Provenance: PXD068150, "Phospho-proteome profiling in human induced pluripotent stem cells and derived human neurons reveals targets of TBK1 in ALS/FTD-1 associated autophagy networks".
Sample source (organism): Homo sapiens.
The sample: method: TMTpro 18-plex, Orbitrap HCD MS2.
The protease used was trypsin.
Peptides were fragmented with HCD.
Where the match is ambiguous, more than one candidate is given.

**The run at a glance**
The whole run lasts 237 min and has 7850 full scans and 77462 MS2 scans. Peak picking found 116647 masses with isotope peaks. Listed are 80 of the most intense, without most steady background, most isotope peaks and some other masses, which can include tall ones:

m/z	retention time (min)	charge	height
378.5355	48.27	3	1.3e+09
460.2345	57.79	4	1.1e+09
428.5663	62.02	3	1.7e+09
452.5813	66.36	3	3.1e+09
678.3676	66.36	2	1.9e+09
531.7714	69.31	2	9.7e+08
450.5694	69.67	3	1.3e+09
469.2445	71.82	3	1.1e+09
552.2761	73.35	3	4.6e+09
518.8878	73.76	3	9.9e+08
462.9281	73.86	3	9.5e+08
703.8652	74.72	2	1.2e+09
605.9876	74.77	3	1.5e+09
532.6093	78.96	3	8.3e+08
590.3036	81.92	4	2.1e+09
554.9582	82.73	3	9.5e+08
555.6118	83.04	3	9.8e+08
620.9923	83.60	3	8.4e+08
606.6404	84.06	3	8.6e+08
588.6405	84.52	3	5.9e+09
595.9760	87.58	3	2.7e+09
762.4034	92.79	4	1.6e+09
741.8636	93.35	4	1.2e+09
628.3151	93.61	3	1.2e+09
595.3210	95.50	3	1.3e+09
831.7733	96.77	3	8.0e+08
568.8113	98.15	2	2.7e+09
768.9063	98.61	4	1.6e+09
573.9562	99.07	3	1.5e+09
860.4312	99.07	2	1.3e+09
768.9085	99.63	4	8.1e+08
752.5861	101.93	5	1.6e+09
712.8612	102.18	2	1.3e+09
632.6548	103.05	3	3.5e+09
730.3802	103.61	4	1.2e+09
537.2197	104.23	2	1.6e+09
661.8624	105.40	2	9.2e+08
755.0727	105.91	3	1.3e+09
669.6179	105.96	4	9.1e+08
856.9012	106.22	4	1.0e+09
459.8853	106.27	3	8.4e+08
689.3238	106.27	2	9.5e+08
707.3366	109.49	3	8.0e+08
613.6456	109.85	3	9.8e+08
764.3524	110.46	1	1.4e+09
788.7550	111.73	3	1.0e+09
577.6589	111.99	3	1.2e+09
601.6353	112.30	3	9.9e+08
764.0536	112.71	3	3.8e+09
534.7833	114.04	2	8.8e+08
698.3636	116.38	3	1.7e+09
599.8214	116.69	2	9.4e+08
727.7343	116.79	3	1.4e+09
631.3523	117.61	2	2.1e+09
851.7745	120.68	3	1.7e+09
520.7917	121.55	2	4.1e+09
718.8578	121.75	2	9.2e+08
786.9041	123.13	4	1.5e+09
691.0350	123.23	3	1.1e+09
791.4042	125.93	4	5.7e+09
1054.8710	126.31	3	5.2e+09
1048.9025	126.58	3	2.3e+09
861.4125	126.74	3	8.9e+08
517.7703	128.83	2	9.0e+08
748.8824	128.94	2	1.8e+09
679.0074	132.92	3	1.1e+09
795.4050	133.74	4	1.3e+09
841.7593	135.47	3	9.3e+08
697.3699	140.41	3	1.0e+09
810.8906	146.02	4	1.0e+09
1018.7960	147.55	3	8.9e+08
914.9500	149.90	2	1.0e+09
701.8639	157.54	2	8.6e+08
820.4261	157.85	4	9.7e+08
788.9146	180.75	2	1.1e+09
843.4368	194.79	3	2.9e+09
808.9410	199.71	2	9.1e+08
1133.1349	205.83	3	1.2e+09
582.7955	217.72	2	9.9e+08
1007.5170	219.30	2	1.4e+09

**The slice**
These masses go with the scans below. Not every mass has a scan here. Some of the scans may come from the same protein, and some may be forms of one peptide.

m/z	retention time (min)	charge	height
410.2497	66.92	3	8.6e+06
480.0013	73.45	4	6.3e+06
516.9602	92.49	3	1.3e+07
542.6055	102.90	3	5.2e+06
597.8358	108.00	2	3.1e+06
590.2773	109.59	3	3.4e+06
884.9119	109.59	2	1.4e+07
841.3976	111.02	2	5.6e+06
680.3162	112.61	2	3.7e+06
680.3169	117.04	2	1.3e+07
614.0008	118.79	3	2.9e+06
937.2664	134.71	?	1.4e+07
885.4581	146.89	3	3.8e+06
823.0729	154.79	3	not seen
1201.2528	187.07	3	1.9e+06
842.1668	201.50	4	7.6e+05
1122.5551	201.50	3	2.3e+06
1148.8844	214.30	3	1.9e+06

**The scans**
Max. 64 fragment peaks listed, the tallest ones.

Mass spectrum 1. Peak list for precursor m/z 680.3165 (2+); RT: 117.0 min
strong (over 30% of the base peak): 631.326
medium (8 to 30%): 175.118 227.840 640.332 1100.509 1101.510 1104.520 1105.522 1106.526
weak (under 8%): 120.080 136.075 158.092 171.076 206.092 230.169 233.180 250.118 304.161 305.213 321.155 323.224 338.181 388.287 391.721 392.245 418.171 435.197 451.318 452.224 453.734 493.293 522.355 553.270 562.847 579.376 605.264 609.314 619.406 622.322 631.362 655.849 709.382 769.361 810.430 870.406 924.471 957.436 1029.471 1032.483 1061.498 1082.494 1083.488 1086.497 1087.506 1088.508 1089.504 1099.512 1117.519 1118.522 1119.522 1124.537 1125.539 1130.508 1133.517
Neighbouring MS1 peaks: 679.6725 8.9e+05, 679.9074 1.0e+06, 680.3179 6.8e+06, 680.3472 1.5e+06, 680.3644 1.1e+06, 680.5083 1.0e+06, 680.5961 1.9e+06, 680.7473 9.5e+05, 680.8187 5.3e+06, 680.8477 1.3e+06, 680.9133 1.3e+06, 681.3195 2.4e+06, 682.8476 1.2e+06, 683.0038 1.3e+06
What each peak is: y1 175.118, y2 338.181, y3 452.224, y4 553.270, b1 392.245, b2 493.293, y1-NH3 158.092, y2-NH3 321.155, y3-NH3 435.197, y6-H3PO4 769.361, y7-H3PO4 870.406, b4-H3PO4 709.382, b5-H3PO4 810.430, b6-H3PO4 924.471, precursor-H3PO4²⁺ 631.326, immonium F 120.080, immonium Y 136.075, cleaved tag 305.213
Proposed peptides:
  [+304.2071]-STFS[+79.9663]TNYR, 98%

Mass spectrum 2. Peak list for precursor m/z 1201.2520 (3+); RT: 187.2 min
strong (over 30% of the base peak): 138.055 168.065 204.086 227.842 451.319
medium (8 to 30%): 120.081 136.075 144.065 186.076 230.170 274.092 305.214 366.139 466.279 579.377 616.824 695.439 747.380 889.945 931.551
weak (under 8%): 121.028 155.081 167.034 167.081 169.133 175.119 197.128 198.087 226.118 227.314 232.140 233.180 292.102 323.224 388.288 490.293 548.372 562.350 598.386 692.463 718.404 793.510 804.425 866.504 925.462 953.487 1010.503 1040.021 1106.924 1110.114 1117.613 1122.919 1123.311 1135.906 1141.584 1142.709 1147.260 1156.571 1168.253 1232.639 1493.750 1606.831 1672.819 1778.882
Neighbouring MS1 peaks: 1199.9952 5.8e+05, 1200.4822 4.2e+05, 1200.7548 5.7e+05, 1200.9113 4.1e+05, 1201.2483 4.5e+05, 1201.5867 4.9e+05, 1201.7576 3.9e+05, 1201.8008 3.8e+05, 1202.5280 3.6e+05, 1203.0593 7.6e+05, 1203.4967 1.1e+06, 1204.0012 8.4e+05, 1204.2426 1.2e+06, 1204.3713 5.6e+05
What each peak is: y1 451.319, y2 579.377, y3 692.463, y4 793.510, b5 931.551, b5²⁺ 466.279, b7 1117.613, b8 1232.639, b8²⁺ 616.824, b10 1493.750, b10²⁺ 747.380, b11 1606.831, b13 1778.882, b13²⁺ 889.945, b14²⁺ 925.462, y2-NH3 562.350, precursor-H3PO4³⁺ 1168.253, immonium F 120.081, cleaved tag 305.214
Proposed peptides:
  [+304.2071]-RLLEDGEDFNLGDALDSSNS[+79.9663]M[+15.9949]QTIQK[+304.2071] with an M+1 precursor, 30%
  [+304.2071]-RLLEDGEDFNLGDALDS[+79.9663]SNSM[+15.9949]QTIQK[+304.2071] with an M+1 precursor, 30%
  [+304.2071]-RLLEDGEDFNLGDALDSS[+79.9663]NSM[+15.9949]QTIQK[+304.2071] with an M+1 precursor, 25%

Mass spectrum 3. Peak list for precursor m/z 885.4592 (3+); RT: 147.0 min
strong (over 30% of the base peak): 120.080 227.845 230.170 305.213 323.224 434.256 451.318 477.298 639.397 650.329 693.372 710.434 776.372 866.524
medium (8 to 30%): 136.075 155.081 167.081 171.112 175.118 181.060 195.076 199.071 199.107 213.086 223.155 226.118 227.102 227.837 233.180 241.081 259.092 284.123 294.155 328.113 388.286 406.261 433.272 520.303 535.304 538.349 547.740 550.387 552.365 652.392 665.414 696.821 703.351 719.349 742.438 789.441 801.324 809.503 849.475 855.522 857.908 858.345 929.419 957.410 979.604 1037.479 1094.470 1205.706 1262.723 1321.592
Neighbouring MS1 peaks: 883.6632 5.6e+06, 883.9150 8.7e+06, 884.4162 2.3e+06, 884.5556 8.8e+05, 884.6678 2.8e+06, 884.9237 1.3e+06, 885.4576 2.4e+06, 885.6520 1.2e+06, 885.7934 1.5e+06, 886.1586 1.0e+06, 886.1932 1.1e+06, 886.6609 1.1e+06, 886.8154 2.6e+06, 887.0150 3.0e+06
What each peak is: no ion series assigned
Proposed peptides: none found

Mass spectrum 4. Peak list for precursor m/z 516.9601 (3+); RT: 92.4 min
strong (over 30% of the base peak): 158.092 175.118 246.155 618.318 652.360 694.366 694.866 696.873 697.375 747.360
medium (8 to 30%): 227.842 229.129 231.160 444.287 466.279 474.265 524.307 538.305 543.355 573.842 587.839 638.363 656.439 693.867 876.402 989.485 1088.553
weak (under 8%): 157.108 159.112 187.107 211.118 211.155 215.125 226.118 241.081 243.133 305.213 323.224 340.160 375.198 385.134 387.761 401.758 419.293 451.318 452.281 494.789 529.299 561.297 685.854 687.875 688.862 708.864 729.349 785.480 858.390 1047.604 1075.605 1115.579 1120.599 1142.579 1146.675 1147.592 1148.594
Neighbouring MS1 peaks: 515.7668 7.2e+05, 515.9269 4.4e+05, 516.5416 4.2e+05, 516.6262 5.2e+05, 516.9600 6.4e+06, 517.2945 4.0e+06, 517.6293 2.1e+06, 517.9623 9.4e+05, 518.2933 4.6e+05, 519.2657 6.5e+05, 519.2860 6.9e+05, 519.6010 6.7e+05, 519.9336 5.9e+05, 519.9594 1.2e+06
What each peak is: y1 175.118, y2 246.155, y3 375.198, y4 474.265, y5 561.297, y6 618.318, y7 747.360, y8 876.402, y9 989.485, y10 1088.553, b1²⁺ 231.160, b4²⁺ 401.758, b5²⁺ 466.279, b6²⁺ 494.789, b7 1075.605, b7²⁺ 538.305, b8²⁺ 587.839, b9²⁺ 652.360, b10²⁺ 687.875, y1-H2O 157.108, y1-NH3 158.092, y2-NH3 229.129, y7-H2O 729.349, y8-H2O 858.390, b2-NH3 543.355, b3-NH3 656.439, b4-NH3 785.480, b7-H2O²⁺ 529.299, a7 1047.604, int SV-CO 159.112, int SV 187.107, int LE 243.133, cleaved tag 305.213
Proposed peptides:
  [+304.2071]-RVLEEGSVEAR, 99%

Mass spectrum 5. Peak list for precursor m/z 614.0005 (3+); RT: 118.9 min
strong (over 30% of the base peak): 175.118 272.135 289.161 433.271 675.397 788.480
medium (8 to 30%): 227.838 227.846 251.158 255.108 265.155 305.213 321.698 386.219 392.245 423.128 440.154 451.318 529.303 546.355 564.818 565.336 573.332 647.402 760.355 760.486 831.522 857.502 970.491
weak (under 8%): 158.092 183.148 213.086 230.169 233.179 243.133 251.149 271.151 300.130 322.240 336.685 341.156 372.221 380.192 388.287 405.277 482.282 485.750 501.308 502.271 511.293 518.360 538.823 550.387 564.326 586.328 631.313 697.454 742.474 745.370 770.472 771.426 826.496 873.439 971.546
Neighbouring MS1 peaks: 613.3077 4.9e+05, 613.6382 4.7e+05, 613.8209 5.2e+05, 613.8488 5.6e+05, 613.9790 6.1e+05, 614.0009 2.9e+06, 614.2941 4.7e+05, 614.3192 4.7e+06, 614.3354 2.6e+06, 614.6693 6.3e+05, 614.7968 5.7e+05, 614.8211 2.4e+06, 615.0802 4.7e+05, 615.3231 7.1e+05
What each peak is: y1 175.118, y2 289.161, y4 502.271, y5 631.313, y6 760.355, y7 873.439, y8 970.491, y8²⁺ 485.750, b1 392.245, b2 529.303, b2²⁺ 265.155, b3²⁺ 321.698, b4 771.426, b4²⁺ 386.219, y1-NH3 158.092, y2-H2O 271.151, y2-NH3 272.135, b2-H2O 511.293, a2 501.308, int LE 243.133, int HL 251.149, int HLE 380.192, cleaved tag 305.213
Proposed peptides:
  [+304.2071]-SHLEVPLEENVNR, 99%

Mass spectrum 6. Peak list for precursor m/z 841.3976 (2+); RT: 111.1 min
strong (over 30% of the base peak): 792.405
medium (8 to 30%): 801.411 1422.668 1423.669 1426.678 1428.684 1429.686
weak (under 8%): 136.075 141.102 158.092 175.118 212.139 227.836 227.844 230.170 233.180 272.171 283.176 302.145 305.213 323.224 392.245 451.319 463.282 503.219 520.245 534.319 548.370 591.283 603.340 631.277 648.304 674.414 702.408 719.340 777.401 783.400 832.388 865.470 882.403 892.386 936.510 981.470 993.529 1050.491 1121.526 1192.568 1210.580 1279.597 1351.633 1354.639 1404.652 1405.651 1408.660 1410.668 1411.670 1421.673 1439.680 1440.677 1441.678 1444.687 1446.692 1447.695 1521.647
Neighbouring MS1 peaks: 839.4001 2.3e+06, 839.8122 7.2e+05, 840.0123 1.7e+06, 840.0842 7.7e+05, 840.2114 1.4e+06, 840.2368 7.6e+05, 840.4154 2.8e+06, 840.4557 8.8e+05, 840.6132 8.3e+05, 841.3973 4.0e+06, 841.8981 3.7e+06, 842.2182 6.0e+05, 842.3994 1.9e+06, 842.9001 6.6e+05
What each peak is: y1 175.118, y6 520.245, y7 591.283, y8 648.304, y9 719.340, y10 882.403, y11 981.470, b1 392.245, b2 463.282, b3 534.319, y1-NH3 158.092, y3-NH3 302.145, y6-NH3 503.219, y8-NH3 631.277, y12-H3PO4 1050.491, y13-H3PO4 1121.526, y14-H3PO4 1192.568, b4-H3PO4 603.340, b5-H3PO4 702.408, b6-H3PO4 865.470, b7-H3PO4 936.510, b8-H3PO4 993.529, precursor-H3PO4²⁺ 792.405, precursor-H2O²⁺ 832.388, immonium Y 136.075, cleaved tag 305.213
Proposed peptides:
  [+304.2071]-SAAS[+79.9663]VYAGAGGSGSR, 99%

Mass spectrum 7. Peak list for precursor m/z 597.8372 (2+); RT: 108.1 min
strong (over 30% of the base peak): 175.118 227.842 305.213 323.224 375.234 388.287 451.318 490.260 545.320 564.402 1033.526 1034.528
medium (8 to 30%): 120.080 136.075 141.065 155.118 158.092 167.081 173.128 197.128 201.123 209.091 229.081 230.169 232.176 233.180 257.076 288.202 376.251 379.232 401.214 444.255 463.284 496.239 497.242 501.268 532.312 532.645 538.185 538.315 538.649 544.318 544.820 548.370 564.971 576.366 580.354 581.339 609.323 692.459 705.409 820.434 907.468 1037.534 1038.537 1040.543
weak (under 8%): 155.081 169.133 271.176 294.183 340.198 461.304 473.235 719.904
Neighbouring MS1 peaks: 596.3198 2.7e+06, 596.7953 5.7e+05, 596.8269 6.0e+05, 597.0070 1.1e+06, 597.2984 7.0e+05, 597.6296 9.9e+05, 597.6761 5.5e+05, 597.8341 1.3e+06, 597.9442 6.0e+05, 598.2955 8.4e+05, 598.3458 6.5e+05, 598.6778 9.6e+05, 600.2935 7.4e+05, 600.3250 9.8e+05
What each peak is: y1 175.118, y2 288.202, y3 375.234, y4 490.260, b1 376.251, b2 463.284, b3 576.366, b4 705.409, b5 820.434, b6 907.468, y1-NH3 158.092, y2-NH3 271.176, y4-NH3 473.235, a3 548.370, cleaved tag 305.213
Proposed peptides:
  [+304.2071]-ASLEN[+0.9840]SLR, 99%

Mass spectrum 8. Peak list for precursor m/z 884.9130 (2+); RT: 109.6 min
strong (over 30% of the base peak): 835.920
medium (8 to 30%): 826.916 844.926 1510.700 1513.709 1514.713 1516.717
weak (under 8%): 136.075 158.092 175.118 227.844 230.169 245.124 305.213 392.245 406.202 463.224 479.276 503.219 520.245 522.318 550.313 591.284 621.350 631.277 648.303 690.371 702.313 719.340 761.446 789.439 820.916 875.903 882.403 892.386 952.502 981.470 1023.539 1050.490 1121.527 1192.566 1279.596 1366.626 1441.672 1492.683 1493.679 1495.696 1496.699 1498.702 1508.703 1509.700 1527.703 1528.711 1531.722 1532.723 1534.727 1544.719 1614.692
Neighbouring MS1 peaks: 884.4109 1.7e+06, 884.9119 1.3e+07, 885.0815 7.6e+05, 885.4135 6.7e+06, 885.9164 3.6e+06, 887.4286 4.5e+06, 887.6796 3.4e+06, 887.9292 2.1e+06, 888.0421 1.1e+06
Compared with scan 6, the neutral mass is about 87.03 Da heavier. Recurring here: that scan's b1, y1, y6, y7, y8, y9, y10 and y11. Moved by the same mass: that scan's b2 to 550.313 (b3 here), b3 to 621.350 (b4 here).
What each peak is: y1 175.118, y4 406.202, y5 463.224, y6 520.245, y7 591.284, y8 648.303, y9 719.340, y10 882.403, y11 981.470, b1 392.245, b2 479.276, b3 550.313, b4 621.350, y1-NH3 158.092, y2-NH3 245.124, y6-NH3 503.219, y8-NH3 631.277, y9-NH3 702.313, y14-H3PO4 1192.566, y15-H3PO4 1279.596, b5-H3PO4 690.371, b6-H3PO4 789.439, b7-H3PO4 952.502, b8-H3PO4 1023.539, a3 522.318, precursor-H3PO4²⁺ 835.920, precursor-H2O²⁺ 875.903, immonium Y 136.075, cleaved tag 305.213
Proposed peptides:
  [+304.2071]-SSAAS[+79.9663]VYAGAGGSGSR, 99%

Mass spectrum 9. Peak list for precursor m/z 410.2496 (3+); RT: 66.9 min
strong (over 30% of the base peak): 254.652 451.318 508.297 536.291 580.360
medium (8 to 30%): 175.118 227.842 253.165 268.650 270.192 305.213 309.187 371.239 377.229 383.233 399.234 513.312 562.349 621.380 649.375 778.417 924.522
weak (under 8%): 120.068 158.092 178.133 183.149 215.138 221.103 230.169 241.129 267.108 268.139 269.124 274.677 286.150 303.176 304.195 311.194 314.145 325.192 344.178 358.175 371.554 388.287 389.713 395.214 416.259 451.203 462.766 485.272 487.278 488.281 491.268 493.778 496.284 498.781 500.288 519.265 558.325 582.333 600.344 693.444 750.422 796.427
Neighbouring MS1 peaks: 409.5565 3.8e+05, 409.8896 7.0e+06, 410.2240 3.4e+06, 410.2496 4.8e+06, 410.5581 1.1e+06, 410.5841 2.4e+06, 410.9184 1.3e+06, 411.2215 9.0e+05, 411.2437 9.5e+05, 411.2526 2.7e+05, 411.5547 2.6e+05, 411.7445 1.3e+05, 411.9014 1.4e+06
What each peak is: y1 451.318, y2 580.360, y3 693.444, y6²⁺ 558.325, b2 270.192, b3 399.234, b4 536.291, b4²⁺ 268.650, b5 649.375, b5²⁺ 325.192, b6 778.417, b6²⁺ 389.713, y2-H2O 562.349, b2-NH3 253.165, b4-NH3 519.265, a3 371.239, a4 508.297, a5 621.380, a6 750.422, int EH 267.108, int RE-H2O 268.139, int RE 286.150, cleaved tag 305.213
Proposed peptides:
  IREHLEK[+304.2071], 80%
  LREHIEK[+304.2071], 15%

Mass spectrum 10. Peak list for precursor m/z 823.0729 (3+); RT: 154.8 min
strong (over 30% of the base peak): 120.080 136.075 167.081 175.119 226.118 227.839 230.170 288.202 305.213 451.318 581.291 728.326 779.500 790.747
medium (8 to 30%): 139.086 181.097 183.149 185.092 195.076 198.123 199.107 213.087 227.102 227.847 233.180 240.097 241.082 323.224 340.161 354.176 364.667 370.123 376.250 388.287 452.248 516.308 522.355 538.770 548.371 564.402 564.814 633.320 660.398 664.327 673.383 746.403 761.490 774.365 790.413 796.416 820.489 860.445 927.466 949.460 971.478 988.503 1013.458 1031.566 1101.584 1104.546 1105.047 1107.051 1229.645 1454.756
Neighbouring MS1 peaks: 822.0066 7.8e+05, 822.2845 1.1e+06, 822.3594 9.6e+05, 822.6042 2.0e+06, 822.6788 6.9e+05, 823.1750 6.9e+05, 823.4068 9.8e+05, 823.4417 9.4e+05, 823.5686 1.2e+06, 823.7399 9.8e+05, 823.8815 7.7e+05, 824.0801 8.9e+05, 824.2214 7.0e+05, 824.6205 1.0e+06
What each peak is: y1 175.119, y2 288.202, y5 633.320, y6 746.403, y7 860.445, y8 988.503, y9 1101.584, y10 1229.645, y12 1454.756, b1 452.248, b2 581.291, b3 728.326, b6 1013.458, y8-NH3 971.478, b3-CH4SO 664.327, b6-CH4SO 949.460, int PQQ 354.176, cleaved tag 305.213
Proposed peptides:
  [+304.2071]-M[+15.9949]EM[+15.9949]PSTPQQLQNLTEDIR, 99%

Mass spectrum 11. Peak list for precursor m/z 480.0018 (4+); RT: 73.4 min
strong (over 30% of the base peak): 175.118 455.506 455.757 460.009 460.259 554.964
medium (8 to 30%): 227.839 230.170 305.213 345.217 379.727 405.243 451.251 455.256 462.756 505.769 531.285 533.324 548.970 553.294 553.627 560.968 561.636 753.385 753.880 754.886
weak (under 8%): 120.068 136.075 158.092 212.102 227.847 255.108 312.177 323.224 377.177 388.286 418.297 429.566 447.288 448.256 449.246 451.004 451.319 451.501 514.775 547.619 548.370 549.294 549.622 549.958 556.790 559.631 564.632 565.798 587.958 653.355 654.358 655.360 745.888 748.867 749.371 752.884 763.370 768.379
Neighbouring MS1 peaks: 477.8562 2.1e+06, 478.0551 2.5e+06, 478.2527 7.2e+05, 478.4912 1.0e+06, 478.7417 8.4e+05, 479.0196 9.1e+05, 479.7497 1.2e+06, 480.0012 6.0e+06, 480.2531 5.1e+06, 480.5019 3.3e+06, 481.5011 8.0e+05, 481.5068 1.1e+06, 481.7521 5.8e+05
What each peak is: y1 175.118, y3 377.177, y4²⁺ 405.243, y5²⁺ 462.756, y6²⁺ 531.285, b1 418.297, b2 533.324, b3²⁺ 345.217, y1-NH3 158.092, y7-H3PO4²⁺ 565.798, b4-H3PO4²⁺ 379.727, b5-H3PO4²⁺ 448.256, b6-H3PO4²⁺ 505.769, precursor-H3PO4⁴⁺ 455.506, cleaved tag 305.213, precursor-H3PO4⁴⁺ 13C 455.757
Proposed peptides:
  [+304.2071]-LDRS[+79.9663]HDK[+304.2071]SDR, 99%

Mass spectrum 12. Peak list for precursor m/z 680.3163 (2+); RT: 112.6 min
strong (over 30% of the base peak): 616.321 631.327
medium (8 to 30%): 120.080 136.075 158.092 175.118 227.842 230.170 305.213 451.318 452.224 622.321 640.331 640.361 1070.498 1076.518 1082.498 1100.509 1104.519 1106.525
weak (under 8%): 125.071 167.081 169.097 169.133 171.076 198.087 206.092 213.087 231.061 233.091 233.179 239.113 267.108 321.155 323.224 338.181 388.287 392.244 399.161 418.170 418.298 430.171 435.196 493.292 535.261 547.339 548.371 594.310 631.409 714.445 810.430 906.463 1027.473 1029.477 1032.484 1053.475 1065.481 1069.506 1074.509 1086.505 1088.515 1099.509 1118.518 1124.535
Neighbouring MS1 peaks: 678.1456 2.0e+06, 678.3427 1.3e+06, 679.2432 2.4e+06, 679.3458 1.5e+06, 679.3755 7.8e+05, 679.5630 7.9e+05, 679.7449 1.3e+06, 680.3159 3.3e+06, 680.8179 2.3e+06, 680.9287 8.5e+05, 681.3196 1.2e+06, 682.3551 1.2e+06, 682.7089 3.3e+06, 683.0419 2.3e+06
The same precursor as scan 1, but 4 min earlier. A modification may sit on another residue here, which would move the fragments between the two sites. Recurring here: that scan's b1, b2, y1, y2 and y3.
What each peak is: y1 175.118, y2 338.181, y3 452.224, b1 392.244, b2 493.292, b3 640.361, y1-NH3 158.092, y2-NH3 321.155, y3-NH3 435.196, y4-H3PO4 535.261, b5-H3PO4 810.430, precursor-H3PO4²⁺ 631.327, immonium F 120.080, immonium Y 136.075, cleaved tag 305.213
Proposed peptides:
  [+304.2071]-STFST[+79.9663]NYR, 80%
  [+304.2071]-STFS[+79.9663]TNYR, 20%

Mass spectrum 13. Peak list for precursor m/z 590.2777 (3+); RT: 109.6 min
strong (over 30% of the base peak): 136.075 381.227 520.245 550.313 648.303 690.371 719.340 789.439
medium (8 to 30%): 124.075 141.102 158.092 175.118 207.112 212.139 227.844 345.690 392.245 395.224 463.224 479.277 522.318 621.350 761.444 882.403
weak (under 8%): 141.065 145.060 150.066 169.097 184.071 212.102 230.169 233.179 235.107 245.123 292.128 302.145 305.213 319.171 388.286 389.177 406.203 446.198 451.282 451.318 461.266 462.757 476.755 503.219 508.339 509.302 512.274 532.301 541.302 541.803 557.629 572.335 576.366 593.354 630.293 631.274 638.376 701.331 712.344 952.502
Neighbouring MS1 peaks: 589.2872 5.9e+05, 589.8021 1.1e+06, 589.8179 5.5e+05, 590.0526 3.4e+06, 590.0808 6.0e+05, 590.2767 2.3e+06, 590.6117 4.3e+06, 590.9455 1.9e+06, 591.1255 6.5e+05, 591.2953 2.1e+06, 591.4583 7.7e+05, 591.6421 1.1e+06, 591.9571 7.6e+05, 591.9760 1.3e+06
The same neutral mass as scan 8, in a different charge state and at about the same time. The peaks in common include that scan's b4, y1, y4, y5, y6, y8, y9 and y10.
What each peak is: y1 175.118, y3 319.171, y4 406.203, y5 463.224, y6 520.245, y8 648.303, y9 719.340, y10 882.403, b1 392.245, b2 479.277, b3 550.313, b4 621.350, y1-NH3 158.092, y2-NH3 245.123, y3-NH3 302.145, y4-NH3 389.177, y5-NH3 446.198, y6-NH3 503.219, y8-H2O 630.293, y8-NH3 631.274, y9-H2O 701.331, b2-H2O 461.266, b3-H2O 532.301, b5-H3PO4 690.371, b6-H3PO4 789.439, b7-H3PO4 952.502, a2 451.282, a3 522.318, a4 593.354, int GS 145.060, int YA-CO 207.112, int YA 235.107, int YAG 292.128, immonium Y 136.075, cleaved tag 305.213
Proposed peptides:
  [+304.2071]-SSAAS[+79.9663]VYAGAGGSGSR, 99%

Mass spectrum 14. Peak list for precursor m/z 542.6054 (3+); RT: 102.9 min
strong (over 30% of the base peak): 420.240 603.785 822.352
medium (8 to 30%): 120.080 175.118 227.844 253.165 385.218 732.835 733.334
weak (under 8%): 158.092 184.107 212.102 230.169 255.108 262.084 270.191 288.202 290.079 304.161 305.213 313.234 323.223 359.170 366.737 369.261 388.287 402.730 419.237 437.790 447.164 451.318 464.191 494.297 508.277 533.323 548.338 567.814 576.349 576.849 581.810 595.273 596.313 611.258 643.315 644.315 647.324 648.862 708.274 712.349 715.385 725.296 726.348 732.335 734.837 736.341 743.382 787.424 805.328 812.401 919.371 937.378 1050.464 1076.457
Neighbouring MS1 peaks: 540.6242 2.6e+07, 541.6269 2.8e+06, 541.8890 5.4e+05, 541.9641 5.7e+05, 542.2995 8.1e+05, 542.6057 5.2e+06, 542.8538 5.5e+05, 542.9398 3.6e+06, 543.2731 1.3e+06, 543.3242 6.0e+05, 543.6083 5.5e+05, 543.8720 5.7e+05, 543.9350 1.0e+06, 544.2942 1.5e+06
What each peak is: y1 175.118, y2 304.161, y3 464.191, y4 611.258, y5 725.296, y6 822.352, y7 937.378, y9²⁺ 603.785, b1 420.240, b2 533.323, b4²⁺ 402.730, b6²⁺ 508.277, b7²⁺ 581.810, b9²⁺ 726.348, y1-NH3 158.092, y3-NH3 447.164, y5-NH3 708.274, y6-NH3 805.328, y7-H2O 919.371, y8-NH3 1076.457, y9-NH3²⁺ 595.273, b4-NH3 787.424, int PN-CO 184.107, int PN 212.102, int C[+57.0215]E-CO 262.084, int IR 270.191, int C[+57.0215]E 290.079, int PNF 359.170, int IRD 385.218, immonium F 120.080, cleaved tag 305.213
Proposed peptides:
  [+304.2071]-DIRDPNFC[+57.0215]ER, 99%

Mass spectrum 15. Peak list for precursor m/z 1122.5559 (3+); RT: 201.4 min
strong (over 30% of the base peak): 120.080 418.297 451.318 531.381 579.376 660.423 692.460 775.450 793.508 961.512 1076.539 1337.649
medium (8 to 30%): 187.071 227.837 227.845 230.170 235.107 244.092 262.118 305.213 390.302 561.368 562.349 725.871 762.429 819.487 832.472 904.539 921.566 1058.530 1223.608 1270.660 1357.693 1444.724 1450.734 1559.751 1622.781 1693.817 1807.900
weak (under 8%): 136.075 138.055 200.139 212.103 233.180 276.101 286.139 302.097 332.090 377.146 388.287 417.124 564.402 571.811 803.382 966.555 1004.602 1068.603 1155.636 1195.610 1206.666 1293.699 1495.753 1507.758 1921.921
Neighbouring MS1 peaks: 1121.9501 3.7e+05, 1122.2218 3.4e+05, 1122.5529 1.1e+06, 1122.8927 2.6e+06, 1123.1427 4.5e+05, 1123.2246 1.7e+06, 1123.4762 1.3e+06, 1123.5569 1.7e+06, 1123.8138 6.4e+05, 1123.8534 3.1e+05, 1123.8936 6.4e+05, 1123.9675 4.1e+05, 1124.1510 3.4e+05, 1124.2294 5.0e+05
What each peak is: y1 451.318, y2 579.376, y3 692.460, y4 793.508, y5 921.566, y6 1068.603, y7 1155.636, y8 1270.660, y9 1357.693, y10 1444.724, y11 1559.751, b1 418.297, b2 531.381, b3 660.423, b4 775.450, b5 832.472, b6 961.512, b7 1076.539, b8 1223.608, b9 1337.649, b10 1450.734, b11 1507.758, b12 1622.781, b13 1693.817, b15 1921.921, y2-H2O 561.368, y2-NH3 562.349, y5-NH3 904.539, y6-CH4SO 1004.602, y8-CH4SO 1206.666, y9-CH4SO 1293.699, y11-CH4SO 1495.753, b7-H2O 1058.530, a1 390.302, a8 1195.610, int GE 187.071, int GDA 244.092, int FN 262.118, int M[+15.9949]Q 276.101, int LGD 286.139, int EDG 302.097, int DFN 377.146, int DGED 417.124, immonium F 120.080, cleaved tag 305.213
Proposed peptides:
  [+304.2071]-LLEDGEDFNLGDALDSSN[+0.9840]SM[+15.9949]QTIQK[+304.2071], 99%

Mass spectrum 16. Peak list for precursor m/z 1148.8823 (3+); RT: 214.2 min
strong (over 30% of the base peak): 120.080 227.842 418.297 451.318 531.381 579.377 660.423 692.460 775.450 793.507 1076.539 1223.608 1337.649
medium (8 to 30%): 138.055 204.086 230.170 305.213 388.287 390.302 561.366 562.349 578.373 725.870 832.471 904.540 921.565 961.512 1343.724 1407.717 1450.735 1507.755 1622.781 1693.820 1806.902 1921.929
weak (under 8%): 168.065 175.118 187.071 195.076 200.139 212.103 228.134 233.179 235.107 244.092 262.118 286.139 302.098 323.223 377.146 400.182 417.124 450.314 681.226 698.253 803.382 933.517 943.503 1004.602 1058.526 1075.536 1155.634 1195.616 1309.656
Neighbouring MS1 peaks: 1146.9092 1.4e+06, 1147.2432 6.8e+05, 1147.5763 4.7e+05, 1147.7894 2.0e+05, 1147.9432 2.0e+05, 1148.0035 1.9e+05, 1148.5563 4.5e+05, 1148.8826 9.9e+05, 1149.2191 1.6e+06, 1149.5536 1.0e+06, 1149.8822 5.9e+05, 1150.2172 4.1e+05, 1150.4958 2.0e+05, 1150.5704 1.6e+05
Against scan 15, the neutral mass is about 78.98 Da heavier. Recurring here: that scan's b13, b15, y1, y2, y3, y4, y5 and y7.
What each peak is: y1 451.318, y2 579.377, y3 692.460, y4 793.507, y5 921.565, y7 1155.634, b1 418.297, b2 531.381, b3 660.423, b4 775.450, b5 832.471, b6 961.512, b7 1076.539, b8 1223.608, b9 1337.649, b10 1450.735, b11 1507.755, b12 1622.781, b13 1693.820, b14 1806.902, b15 1921.929, y2-H2O 561.366, y2-NH3 562.349, y5-NH3 904.540, y6-CH4SO 1004.602, b6-H2O 943.503, b7-H2O 1058.526, a1 390.302, a6 933.517, a8 1195.616, a9 1309.656, int GE 187.071, int NL-CO 200.139, int NL 228.134, int GDA 244.092, int FN 262.118, int LGD 286.139, int EDG 302.098, int DFN 377.146, int NLGD 400.182, int DGED 417.124, immonium F 120.080, cleaved tag 305.213
Proposed peptides:
  [+304.2071]-LLEDGEDFNLGDALDSS[+79.9663]NSM[+15.9949]QTIQK[+304.2071], 55%
  [+304.2071]-LLEDGEDFNLGDALDS[+79.9663]SNSM[+15.9949]QTIQK[+304.2071], 40%
  [+304.2071]-LLEDGEDFNLGDALDSSNS[+79.9663]M[+15.9949]QTIQK[+304.2071], 5%

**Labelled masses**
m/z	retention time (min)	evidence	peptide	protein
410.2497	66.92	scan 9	IREHLEK[+304.2071] (I or L uncertain)	KRT18 (or a close relative)
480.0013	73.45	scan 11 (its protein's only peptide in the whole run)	[+304.2071]-LDRS[+79.9663]HDK[+304.2071]SDR	PQBP1 (rests on one peptide)
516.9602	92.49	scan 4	[+304.2071]-RVLEEGSVEAR	CCDC124
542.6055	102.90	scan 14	[+304.2071]-DIRDPNFC[+57.0215]ER	LAMB1
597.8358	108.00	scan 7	[+304.2071]-ASLEN[+0.9840]SLR	KRT18 (or a close relative)
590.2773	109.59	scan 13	[+304.2071]-SSAAS[+79.9663]VYAGAGGSGSR	KRT18 (or a close relative)
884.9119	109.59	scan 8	[+304.2071]-SSAAS[+79.9663]VYAGAGGSGSR	KRT18 (or a close relative)
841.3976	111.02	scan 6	[+304.2071]-SAAS[+79.9663]VYAGAGGSGSR	KRT18 (or a close relative)
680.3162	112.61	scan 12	[+304.2071]-STFST[+79.9663]NYR (site uncertain)	KRT18 (or a close relative)
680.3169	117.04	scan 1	[+304.2071]-STFS[+79.9663]TNYR	KRT18 (or a close relative)
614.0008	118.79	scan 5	[+304.2071]-SHLEVPLEENVNR	CCDC124
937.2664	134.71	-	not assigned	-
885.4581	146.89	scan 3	not assigned	-
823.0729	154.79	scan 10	[+304.2071]-M[+15.9949]EM[+15.9949]PSTPQQLQNLTEDIR	LAMB1
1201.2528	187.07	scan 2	[+304.2071]-RLLEDGEDFNLGDALDSSNS[+79.9663]M[+15.9949]QTIQK[+304.2071] with an M+1 precursor (site uncertain)	KRT18 (or a close relative)
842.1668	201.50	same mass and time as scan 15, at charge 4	[+304.2071]-LLEDGEDFNLGDALDSSN[+0.9840]SM[+15.9949]QTIQK[+304.2071]	KRT18 (or a close relative)
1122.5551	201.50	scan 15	[+304.2071]-LLEDGEDFNLGDALDSSN[+0.9840]SM[+15.9949]QTIQK[+304.2071]	KRT18 (or a close relative)
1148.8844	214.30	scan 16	[+304.2071]-LLEDGEDFNLGDALDSS[+79.9663]NSM[+15.9949]QTIQK[+304.2071] (site uncertain)	KRT18 (or a close relative)

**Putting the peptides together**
- Scans 1, 2, 6, 7, 8, 9, 12, 13, 15 and 16: 7 peptides of Keratin, type I cytoskeletal 18 (KRT18, P05783). These scans cover residues 7-14, 30-45, 112-118, 318-325 and 382-407 of its 430 residues. 1 of the peptides could also come from a close relative.
- Scans 4 and 5: 2 peptides of Coiled-coil domain-containing protein 124 (CCDC124, Q96CT7). These scans cover residues 122-145 of its 223 residues.
- Scans 10 and 14: 2 peptides of Laminin subunit beta-1 (LAMB1, P07942). These scans cover residues 388-397 and 1531-1548 of its 1786 residues.